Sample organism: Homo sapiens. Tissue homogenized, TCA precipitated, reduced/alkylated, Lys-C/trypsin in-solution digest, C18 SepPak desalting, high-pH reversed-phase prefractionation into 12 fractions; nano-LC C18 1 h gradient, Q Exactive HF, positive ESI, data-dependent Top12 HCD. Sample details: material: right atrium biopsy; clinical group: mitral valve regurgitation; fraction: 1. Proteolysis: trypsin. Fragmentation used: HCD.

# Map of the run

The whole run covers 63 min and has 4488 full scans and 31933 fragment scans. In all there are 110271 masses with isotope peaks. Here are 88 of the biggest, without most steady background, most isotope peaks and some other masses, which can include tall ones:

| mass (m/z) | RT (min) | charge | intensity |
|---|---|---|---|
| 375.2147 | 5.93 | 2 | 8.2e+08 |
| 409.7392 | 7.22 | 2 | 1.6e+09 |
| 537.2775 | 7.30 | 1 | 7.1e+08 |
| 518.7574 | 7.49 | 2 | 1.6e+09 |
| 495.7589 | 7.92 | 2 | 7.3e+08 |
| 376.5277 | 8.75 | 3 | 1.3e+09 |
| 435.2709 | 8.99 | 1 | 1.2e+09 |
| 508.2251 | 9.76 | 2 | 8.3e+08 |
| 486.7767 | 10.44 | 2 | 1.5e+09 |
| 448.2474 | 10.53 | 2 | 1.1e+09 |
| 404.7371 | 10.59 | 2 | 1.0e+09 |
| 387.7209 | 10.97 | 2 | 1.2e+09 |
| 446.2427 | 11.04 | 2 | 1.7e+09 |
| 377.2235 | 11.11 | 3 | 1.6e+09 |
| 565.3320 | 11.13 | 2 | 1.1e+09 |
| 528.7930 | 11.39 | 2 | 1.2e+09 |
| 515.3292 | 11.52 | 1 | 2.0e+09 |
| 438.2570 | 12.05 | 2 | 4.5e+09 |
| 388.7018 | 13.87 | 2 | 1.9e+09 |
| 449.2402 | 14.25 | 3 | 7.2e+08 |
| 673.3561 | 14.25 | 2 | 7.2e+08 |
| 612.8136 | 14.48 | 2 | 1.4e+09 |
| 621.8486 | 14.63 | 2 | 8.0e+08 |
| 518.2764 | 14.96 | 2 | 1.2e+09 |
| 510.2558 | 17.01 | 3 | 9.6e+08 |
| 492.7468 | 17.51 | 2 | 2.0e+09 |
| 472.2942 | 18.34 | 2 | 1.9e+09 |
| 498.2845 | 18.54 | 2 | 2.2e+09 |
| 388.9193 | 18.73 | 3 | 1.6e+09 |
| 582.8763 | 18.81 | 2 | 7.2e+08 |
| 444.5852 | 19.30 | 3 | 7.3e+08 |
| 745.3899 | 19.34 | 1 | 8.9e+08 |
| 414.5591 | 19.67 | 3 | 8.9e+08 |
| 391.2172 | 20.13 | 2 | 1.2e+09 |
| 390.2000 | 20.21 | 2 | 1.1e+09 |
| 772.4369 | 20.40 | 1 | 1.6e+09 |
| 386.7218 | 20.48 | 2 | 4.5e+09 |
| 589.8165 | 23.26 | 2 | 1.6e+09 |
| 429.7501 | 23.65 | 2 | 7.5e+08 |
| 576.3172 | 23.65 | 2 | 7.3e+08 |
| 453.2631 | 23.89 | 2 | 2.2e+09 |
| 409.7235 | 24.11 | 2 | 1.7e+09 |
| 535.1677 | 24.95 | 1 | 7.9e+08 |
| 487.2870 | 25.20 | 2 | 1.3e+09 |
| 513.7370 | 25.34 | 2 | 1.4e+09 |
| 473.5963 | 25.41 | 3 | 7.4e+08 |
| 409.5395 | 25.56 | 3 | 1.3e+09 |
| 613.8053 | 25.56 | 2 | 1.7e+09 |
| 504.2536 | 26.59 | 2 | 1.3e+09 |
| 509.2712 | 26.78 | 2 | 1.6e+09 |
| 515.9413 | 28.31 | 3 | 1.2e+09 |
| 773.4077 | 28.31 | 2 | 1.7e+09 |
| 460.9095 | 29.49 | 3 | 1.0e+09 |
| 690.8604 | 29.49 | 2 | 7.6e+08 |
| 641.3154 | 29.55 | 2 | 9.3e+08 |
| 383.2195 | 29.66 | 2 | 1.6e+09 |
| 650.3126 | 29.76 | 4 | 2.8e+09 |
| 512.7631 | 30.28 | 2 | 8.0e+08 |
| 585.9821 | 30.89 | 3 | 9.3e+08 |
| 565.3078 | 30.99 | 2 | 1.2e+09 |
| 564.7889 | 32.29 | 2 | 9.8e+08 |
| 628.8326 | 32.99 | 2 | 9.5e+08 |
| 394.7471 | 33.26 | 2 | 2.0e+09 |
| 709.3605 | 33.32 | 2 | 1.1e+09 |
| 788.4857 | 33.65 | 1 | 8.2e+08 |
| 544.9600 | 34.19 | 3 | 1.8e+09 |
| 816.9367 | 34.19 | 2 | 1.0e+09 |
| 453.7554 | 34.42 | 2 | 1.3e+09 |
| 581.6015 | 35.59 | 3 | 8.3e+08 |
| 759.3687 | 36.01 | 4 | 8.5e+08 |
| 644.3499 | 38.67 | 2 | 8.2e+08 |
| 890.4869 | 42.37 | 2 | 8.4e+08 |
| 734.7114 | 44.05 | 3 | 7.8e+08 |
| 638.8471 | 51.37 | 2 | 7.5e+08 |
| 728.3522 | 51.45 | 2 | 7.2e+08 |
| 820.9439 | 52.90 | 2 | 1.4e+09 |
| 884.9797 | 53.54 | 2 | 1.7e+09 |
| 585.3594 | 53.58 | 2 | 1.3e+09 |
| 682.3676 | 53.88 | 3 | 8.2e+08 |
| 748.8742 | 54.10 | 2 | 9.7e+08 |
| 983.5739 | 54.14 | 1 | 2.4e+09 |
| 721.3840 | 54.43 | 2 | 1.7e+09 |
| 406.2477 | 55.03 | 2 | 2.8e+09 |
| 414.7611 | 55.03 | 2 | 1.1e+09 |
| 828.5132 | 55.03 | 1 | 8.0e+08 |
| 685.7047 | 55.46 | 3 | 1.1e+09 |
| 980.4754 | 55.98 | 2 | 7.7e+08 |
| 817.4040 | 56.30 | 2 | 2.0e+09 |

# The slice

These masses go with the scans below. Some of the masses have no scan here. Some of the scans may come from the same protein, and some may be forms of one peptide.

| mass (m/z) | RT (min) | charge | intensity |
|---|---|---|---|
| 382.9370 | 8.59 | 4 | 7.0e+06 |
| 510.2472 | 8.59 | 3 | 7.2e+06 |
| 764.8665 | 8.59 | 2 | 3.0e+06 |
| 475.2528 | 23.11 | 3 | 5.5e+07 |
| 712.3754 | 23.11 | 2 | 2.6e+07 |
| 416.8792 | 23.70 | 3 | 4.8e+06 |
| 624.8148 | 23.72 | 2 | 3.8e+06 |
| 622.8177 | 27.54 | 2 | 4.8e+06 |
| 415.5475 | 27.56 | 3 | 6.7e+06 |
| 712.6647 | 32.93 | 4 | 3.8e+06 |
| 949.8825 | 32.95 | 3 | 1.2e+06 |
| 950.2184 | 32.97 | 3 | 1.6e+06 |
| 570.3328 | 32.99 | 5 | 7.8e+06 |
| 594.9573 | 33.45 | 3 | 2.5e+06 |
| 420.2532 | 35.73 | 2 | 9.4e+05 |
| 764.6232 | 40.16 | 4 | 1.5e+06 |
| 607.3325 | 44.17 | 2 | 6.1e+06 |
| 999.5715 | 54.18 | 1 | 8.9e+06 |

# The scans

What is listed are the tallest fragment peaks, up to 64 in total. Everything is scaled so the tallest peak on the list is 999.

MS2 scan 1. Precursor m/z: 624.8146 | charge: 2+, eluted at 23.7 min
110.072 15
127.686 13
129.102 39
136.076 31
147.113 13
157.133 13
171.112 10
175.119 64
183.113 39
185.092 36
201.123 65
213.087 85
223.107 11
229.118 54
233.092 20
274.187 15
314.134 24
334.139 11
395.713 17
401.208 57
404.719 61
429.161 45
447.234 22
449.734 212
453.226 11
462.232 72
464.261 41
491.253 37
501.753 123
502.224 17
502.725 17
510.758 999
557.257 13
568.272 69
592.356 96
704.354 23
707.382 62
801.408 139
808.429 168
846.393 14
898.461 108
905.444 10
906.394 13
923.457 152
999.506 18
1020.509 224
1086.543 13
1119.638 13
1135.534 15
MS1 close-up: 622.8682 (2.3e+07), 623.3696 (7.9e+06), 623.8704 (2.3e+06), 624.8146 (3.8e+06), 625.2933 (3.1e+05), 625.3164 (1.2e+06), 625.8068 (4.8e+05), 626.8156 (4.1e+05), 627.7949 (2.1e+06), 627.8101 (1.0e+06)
Leading candidate: LDPDTDKW[+3.9949]VR (prob. 0.90)
Peak identities: y8++ 510.758; y8 1020.509; y6 808.429; y7 923.457; y8-H2O++ 501.753; y4 592.356; internal DP 213.087; y7++ 462.232; y9++ 568.272; a2 201.123; y1 175.119; y5 707.382; y6++ 404.719; b2 229.118; internal DPDT 429.161; y3 464.261; internal DP-CO 185.092; internal PDT 314.134; y3-NH3 447.234; y6-H2O++ 395.713; y9 1135.534; y2 274.187; internal PDTDK 557.257; y7-H2O++ 453.226; y7-H2O 905.444

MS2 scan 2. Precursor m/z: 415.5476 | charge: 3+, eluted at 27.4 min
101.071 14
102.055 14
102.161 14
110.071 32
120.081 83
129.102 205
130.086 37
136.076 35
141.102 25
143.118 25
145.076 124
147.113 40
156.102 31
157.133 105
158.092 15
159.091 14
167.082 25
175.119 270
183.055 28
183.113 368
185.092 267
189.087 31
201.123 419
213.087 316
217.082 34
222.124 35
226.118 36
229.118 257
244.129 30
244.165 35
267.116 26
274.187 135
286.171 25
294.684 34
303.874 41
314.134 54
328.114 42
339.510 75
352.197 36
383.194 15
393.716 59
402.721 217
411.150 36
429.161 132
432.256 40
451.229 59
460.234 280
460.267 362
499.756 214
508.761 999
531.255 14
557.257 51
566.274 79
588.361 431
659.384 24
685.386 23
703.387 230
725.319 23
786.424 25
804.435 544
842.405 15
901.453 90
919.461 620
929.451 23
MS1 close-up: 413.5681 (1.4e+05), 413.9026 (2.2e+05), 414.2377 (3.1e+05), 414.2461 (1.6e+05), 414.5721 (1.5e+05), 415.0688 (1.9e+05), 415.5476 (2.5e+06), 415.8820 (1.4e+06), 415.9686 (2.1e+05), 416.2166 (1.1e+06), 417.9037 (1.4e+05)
Compared with scan 1, the neutral mass is about 3.99 Da lighter. Shared peaks include that scan's b2, y1 and y2. Shifted by that mass, divided by the ion's charge: that scan's y3 to 460.267, y4 to 588.361, y5 to 703.387, y6 to 804.435, y6++ to 402.721.
Leading candidate: LDPDTDKWVR (prob. 0.99)
Peak identities: y8++ 508.761; y7 919.461; y6 804.435; y4 588.361; a2 201.123; y3 460.267; internal DP 213.087; y7++ 460.234; y1 175.119; internal DP-CO 185.092; b2 229.118; y5 703.387; y6++ 402.721; y8-H2O++ 499.756; y2 274.187; internal DPDT 429.161; y7-H2O 901.453; y9++ 566.274; y8+++ 339.510; y6-H2O++ 393.716; y7-H2O++ 451.229; internal PDT 314.134; internal PDTDK 557.257; internal DPD 328.114; y5++ 352.197; y3-NH3++ 222.124; y4++ 294.684; internal DT 217.082; internal DT-CO 189.087; internal DK 244.129; y4-NH3++ 286.171; y6-H2O 786.424; y1-NH3 158.092; internal TDKW 531.255; immonium W 159.091

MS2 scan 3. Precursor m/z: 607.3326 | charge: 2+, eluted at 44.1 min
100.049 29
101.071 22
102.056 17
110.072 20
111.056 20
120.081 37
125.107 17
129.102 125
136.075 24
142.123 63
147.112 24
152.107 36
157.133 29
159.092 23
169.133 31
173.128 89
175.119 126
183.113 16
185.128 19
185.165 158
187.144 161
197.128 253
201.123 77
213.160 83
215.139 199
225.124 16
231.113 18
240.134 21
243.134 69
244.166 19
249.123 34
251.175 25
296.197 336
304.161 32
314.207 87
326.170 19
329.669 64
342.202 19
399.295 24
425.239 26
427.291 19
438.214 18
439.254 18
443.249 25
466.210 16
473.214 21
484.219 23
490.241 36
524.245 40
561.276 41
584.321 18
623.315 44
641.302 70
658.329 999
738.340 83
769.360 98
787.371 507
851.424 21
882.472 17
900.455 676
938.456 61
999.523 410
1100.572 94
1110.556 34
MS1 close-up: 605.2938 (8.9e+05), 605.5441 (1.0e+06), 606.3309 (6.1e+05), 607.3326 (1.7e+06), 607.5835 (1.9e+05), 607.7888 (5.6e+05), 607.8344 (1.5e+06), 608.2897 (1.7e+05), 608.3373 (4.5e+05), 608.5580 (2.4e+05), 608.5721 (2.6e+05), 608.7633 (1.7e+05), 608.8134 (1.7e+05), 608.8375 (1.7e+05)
Leading candidate: LTVIEPAWER (prob. 0.99)
Peak identities: y5 658.329; y7 900.455; y6 787.371; y8 999.523; b3-H2O 296.197; b2-H2O 197.128; b2 215.139; a2 187.144; internal VI-CO 185.165; y1 175.119; y6-H2O 769.360; y9 1100.572; internal TV-CO 173.128; b3 314.207; internal VI 213.160; internal TV 201.123; y5-NH3 641.302; internal IE 243.134; y5++ 329.669; y4 561.276; y3 490.241; y2 304.161; internal TVIE 443.249; a4 399.295; internal EPAW 484.219; immonium W 159.092; y3-NH3 473.214; b4 427.291; internal VIE 342.202; internal VIEP 439.254; immonium E 102.056; internal TV-H2O 183.113; internal IE-H2O 225.124
Likely interfering peptide: EFSIDVGYER (2+), giving y4 524.245; y5 623.315; y6 738.340; y7 851.424; y8 938.456

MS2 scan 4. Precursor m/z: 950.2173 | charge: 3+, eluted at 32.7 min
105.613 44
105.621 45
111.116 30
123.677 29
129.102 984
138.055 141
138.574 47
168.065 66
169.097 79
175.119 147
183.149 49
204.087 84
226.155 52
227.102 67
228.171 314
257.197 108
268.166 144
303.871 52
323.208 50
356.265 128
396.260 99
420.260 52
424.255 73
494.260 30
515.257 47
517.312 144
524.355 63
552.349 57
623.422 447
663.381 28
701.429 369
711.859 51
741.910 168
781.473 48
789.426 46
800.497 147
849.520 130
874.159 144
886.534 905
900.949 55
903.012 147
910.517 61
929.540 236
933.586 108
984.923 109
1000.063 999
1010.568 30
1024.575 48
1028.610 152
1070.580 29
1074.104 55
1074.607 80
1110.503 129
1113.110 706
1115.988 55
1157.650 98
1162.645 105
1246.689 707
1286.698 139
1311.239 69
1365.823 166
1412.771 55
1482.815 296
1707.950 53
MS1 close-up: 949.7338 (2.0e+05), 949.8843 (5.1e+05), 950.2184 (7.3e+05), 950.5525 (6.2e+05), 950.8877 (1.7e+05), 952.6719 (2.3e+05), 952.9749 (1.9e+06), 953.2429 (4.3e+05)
Leading candidate: VKKPAVPEPPPPKPVEEVEVPTVTKR picked at isotope +1 (prob. 0.99)
Peak identities: y18++ 1000.063; y23++ 1246.689; y20++ 1113.110; b6 623.422; y6 701.429; b2 228.171; y13 1482.815; y8 929.540; y13++ 741.910; b13 1365.823; y9 1028.610; y1 175.119; y16++ 903.012; y7 800.497; y24+++ 874.159; internal PPPPK 517.312; internal PAV 268.166; y11 1286.698; b8 849.520; b3 356.265; internal KK 257.197; y21++ 1162.645; internal KPAV 396.260; y10 1157.650; b20++ M+1 1074.607; internal PA 169.097; internal PE 227.102; b5 524.355; b17++ 910.517; b20++ 1074.104; y15 1707.950; internal KP 226.155; internal PPPK 420.260; internal PPK 323.208; b15++ 781.473; b19++ 1024.575; internal PAVPE 494.260

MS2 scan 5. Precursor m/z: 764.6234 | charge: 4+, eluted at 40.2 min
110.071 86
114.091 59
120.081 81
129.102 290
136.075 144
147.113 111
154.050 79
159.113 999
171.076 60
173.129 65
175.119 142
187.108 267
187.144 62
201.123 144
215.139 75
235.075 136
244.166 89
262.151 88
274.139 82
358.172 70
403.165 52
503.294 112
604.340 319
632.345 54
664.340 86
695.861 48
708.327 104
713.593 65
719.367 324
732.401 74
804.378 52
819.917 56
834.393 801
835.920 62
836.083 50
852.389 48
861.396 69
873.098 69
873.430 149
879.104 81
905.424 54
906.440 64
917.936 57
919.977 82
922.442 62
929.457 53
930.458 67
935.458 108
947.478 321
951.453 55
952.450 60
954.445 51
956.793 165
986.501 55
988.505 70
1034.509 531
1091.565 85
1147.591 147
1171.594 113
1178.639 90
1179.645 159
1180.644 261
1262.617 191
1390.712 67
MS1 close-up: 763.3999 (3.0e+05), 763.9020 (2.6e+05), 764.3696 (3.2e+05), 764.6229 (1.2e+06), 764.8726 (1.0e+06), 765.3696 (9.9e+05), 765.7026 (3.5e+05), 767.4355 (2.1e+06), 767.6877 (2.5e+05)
Leading candidate: SVSM[+15.9949]QDEGKTHSITFKDLSIDDTSQIR picked at isotope +1 (prob. 0.99)
Peak identities: a2 159.113; y7 834.393; y9 1034.509; y6 719.367; y8 947.478; y5 604.340; b2 187.108; y11 1262.617; y25+++ 956.793; y10 1147.591; internal SI 201.123; y1 175.119; internal SM[+15.9949] 235.075; y4 503.294; immonium H 110.071; y16++ 919.977; b3 274.139; immonium F 120.081; internal IT 215.139; y17++ 988.505; y12 1390.712; y8-NH3 930.458; internal SI-CO 173.129; internal IT-CO 187.144; y14++ 819.917; b4-H2O 403.165; b17++ 954.445; y22+++ 836.083; y12++ 695.861

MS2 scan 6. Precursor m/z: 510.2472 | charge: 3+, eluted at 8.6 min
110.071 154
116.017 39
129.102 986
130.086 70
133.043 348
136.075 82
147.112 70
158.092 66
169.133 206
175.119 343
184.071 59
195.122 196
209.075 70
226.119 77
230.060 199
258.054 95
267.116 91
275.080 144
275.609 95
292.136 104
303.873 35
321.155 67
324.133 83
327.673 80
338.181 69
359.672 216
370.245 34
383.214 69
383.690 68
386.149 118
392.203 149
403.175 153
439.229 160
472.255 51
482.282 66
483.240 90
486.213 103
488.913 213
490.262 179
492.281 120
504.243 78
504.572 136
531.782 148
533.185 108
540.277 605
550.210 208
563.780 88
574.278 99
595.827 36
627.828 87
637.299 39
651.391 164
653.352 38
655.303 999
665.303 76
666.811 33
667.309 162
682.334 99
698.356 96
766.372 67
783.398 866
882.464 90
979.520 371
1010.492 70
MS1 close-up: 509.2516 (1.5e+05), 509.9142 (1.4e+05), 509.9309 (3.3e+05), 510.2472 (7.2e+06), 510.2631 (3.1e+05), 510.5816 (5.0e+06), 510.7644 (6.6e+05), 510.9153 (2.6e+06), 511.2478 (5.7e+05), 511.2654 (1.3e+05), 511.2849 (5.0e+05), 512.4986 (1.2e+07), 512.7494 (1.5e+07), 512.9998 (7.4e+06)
Leading candidate: C[+57.0215]NKM[+15.9949]PVKDTTYR (prob. 0.99)
Peak identities: y5 655.303; y6 783.398; y4 540.277; y8 979.520; a1 133.043; y1 175.119; precursor-CH4SO+++ 488.913; b4 550.210; y8++ 490.262; y3 439.229; b3 403.175; y6++ 392.203; y9-CH4SO++ 531.782; b2 275.080; precursor-NH3+++ 504.572; b3-NH3 386.149; b4-NH3 533.185; b4-CH4SO 486.213; b6-CH4SO 682.334; b2-NH3 258.054; b4++ 275.609; y7 882.464; y9++ 563.780; y10++ 627.828; b5++ 324.133; immonium Y 136.075; precursor-H2O+++ 504.243; y2 338.181; y6-NH3++ 383.690; y6-NH3 766.372; y2-NH3 321.155; y1-NH3 158.092; internal KM[+15.9949]PV 472.255; y10-CH4SO++ 595.827

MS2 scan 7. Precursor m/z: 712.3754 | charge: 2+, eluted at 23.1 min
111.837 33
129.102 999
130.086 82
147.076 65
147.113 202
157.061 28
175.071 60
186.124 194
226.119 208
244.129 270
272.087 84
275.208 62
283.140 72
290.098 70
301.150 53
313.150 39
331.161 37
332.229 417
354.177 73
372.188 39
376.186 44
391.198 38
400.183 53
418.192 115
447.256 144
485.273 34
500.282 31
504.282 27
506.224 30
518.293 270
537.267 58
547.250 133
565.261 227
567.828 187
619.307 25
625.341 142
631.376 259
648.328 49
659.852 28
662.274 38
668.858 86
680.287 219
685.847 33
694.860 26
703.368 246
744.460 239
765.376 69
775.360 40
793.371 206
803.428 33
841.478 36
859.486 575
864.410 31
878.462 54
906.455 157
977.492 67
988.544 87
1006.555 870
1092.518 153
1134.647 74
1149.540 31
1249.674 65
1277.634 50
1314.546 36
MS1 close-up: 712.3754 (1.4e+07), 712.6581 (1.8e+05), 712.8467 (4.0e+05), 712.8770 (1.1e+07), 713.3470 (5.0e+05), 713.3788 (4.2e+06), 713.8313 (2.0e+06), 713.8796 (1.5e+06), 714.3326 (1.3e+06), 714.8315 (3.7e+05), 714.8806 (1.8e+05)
Leading candidate: SSDKFDIIADGKK (prob. 0.99)
Peak identities: y1-H2O 129.102; y9 1006.555; y8 859.486; y3 332.229; internal DK 244.129; y5 518.293; y6 631.376; precursor-H2O++ 703.368; y7 744.460; b5 565.261; b6 680.287; b7 793.371; y1 147.113; internal GK 186.124; y10++ 567.828; b8 906.455; b10 1092.518; y4 447.256; y11++ 625.341; b5-H2O 547.250; b4 418.192; y9-H2O 988.544; y12++ 668.858; b3-H2O 272.087; y1-NH3 130.086; y10 1134.647; b3 290.098; a7 765.376; b9 977.492; a2 147.076; y11 1249.674; y2 275.208; b2 175.071; a5 537.267; a8 878.462; internal DGK 301.150; b4-H2O 400.183; b12 1277.634; internal FDI 376.186; b7-H2O 775.360; internal ADGK 372.188; internal SDK-H2O 313.150; b6-H2O 662.274; internal DKF 391.198; internal SDK 331.161; y8-H2O 841.478; y5-H2O 500.282; b11 1149.540; internal DKFD 506.224; b2-H2O 157.061; y12-H2O++ 659.852; internal KFDI 504.282

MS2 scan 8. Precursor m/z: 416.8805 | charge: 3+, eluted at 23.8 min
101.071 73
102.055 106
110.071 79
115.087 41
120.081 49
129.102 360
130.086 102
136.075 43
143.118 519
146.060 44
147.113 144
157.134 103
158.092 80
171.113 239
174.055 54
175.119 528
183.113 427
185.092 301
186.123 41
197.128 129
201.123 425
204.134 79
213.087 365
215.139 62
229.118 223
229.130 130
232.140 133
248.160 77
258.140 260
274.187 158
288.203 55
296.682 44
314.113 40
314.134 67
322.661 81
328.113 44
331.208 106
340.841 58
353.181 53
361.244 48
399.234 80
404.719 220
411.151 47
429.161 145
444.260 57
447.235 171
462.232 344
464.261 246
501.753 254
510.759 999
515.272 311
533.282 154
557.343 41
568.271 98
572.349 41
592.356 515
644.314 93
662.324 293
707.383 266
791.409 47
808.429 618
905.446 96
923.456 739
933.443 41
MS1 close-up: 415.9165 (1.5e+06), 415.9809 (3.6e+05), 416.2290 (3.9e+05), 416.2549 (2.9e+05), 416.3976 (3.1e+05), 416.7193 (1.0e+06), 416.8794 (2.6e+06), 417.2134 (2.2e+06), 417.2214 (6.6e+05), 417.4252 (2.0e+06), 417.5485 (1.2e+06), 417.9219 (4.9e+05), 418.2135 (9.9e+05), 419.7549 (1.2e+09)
Same neutral mass as scan 1, in a different charge state and at about the same time. The peaks in common include scan 1's y4, y5, y6, y6++, y7, y7++, y8++ and y9++.
Leading candidate: LDPDTDKW[+3.9949]VR (prob. 0.90)
Peak identities: y8++ 510.759; y7 923.456; y6 808.429; y1 175.119; y4 592.356; a2 201.123; internal DP 213.087; y7++ 462.232; internal DP-CO 185.092; y5 707.383; y8-H2O++ 501.753; y3 464.261; b2 229.118; y6++ 404.719; y3-NH3 447.235; y2 274.187; internal DPDT 429.161; y9++ 568.271; y7-H2O 905.446; y1-NH3 158.092; internal PDT 314.134; y8+++ 340.841; y6-NH3 791.409; internal DPD 328.113; y4++ 296.682

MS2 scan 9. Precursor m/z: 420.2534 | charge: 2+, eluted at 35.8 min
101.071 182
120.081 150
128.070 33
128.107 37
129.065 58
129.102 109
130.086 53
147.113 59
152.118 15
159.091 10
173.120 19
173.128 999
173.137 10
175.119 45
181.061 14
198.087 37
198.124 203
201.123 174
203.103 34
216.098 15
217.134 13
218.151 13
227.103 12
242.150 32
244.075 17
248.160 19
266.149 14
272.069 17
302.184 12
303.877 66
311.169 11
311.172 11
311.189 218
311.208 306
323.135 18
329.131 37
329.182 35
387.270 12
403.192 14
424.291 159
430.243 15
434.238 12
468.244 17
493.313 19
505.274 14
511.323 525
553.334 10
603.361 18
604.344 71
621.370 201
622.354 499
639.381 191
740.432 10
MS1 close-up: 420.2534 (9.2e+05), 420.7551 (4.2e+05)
Leading candidate: PPAKVEAK (prob. 0.60); else anything else (prob. 0.40)
Peak identities: b6 622.354; y2-NH3 201.123; y1-H2O 129.102; b6-H2O 604.344; y1 147.113; y1-NH3 130.086; y3-H2O 329.182; b5 493.313; b3 266.149; y2 218.151

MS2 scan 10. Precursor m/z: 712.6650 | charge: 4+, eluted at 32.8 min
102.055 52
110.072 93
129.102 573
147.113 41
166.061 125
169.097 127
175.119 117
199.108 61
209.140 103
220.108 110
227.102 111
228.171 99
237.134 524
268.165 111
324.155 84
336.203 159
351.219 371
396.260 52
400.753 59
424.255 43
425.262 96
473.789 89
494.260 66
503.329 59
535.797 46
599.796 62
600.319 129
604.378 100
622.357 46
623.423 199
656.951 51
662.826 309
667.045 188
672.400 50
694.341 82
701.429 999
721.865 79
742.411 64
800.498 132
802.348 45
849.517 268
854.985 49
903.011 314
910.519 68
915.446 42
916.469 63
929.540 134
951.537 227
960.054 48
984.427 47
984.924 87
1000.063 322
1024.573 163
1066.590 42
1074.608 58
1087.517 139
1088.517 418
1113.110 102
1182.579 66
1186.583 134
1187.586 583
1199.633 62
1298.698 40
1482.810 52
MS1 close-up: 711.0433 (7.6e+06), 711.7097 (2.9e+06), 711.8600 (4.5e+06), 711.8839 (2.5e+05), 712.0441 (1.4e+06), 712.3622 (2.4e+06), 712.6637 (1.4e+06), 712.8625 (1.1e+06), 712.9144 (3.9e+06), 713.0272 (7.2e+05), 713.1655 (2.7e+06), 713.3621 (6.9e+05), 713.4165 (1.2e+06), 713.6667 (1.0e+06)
Leading candidate: VKKPAVPEPPPPKPVEEVEVPTVTKR (prob. 0.99)
Peak identities: y6 701.429; y6++ 351.219; y18++ 1000.063; y16++ 903.011; b8 849.517; y17++ 951.537; b6 623.423; y18+++ 667.045; b19++ 1024.573; y8 929.540; y7 800.498; internal PA 169.097; y1 175.119; internal PAV 268.165; internal PE 227.102; y20++ 1113.110; y5 604.378; b2 228.171; b8++ 425.262; b9++ 473.789; internal PEP 324.155; b17++ 910.519; internal PAVPE 494.260; y20+++ 742.411; internal PT 199.108; y4 503.329; y7++ 400.753; immonium E 102.055; internal KPAV 396.260; y13 1482.810; b18++ 960.054

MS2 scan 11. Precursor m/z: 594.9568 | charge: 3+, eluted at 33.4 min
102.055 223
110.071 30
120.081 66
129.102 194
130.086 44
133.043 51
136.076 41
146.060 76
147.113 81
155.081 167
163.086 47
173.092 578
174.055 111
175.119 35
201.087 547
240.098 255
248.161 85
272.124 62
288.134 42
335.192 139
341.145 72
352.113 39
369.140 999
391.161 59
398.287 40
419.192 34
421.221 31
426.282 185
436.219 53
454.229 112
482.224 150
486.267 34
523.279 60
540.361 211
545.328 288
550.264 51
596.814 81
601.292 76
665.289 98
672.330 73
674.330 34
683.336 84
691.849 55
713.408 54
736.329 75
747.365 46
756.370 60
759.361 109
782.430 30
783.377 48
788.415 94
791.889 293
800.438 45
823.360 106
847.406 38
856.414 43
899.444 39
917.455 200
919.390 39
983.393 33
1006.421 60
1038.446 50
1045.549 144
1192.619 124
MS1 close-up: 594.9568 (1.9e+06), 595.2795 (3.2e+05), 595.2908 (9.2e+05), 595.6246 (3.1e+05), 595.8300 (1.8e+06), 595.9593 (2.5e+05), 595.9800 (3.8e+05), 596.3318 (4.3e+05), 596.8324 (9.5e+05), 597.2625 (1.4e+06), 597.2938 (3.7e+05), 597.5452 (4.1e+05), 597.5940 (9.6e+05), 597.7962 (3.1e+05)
Leading candidate: AEAEW[+3.9949]FKENEPLSTK (prob. 0.90)
Peak identities: a2 173.092; b2 201.087; y13++ 791.889; y5 545.328; immonium E 102.055; y8 917.455; y1-H2O 129.102; y9 1045.549; y3 335.192; y10 1192.619; internal NEPL 454.229; y7 788.415; y2 248.161; y11-NH3++ 683.336; y1 147.113; y10++ 596.814; internal NEP 341.145; immonium F 120.081; b3 272.124; y12++ 756.370; y9++ 523.279; internal AEW[+3.9949] 391.161; y11++ 691.849; y13-NH3++ 783.377; y12-H2O++ 747.365; y1-NH3 130.086; y14++ 856.414; y8-H2O 899.444; y14-H2O++ 847.406

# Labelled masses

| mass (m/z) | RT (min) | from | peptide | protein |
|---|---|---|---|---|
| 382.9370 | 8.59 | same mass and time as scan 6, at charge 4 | C[+57.0215]NKM[+15.9949]PVKDTTYR | TTN |
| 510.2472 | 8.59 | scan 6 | C[+57.0215]NKM[+15.9949]PVKDTTYR | TTN |
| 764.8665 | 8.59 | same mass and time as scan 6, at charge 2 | C[+57.0215]NKM[+15.9949]PVKDTTYR | TTN |
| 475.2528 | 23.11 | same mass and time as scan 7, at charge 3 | SSDKFDIIADGKK | TTN |
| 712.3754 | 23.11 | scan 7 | SSDKFDIIADGKK | TTN |
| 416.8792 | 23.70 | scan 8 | LDPDTDKW[+3.9949]VR | TTN |
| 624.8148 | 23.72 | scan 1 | LDPDTDKW[+3.9949]VR | TTN |
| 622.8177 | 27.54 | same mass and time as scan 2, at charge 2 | LDPDTDKWVR | TTN |
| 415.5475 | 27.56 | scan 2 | LDPDTDKWVR | TTN |
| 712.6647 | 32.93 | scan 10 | VKKPAVPEPPPPKPVEEVEVPTVTKR | TTN |
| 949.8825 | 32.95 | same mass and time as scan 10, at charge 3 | VKKPAVPEPPPPKPVEEVEVPTVTKR | TTN |
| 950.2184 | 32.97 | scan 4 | VKKPAVPEPPPPKPVEEVEVPTVTKR picked at isotope +1 | TTN |
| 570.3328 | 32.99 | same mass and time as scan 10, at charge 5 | VKKPAVPEPPPPKPVEEVEVPTVTKR | TTN |
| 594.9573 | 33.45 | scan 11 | AEAEW[+3.9949]FKENEPLSTK | TTN |
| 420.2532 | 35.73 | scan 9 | PPAKVEAK (uncertain) | - |
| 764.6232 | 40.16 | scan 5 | SVSM[+15.9949]QDEGKTHSITFKDLSIDDTSQIR picked at isotope +1 | TTN |
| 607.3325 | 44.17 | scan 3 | LTVIEPAWER | TTN |
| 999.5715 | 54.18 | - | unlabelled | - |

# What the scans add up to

- Scans 1, 2, 3, 4, 5, 6, 7, 8, 10 and 11: 7 peptides of Titin (TTN, Q8WZ42). These scans cover residues 9667-9676, 11899-11924, 12453-12465, 12900-12926, 13956-13970 and 14849-14870 of its 34350 residues.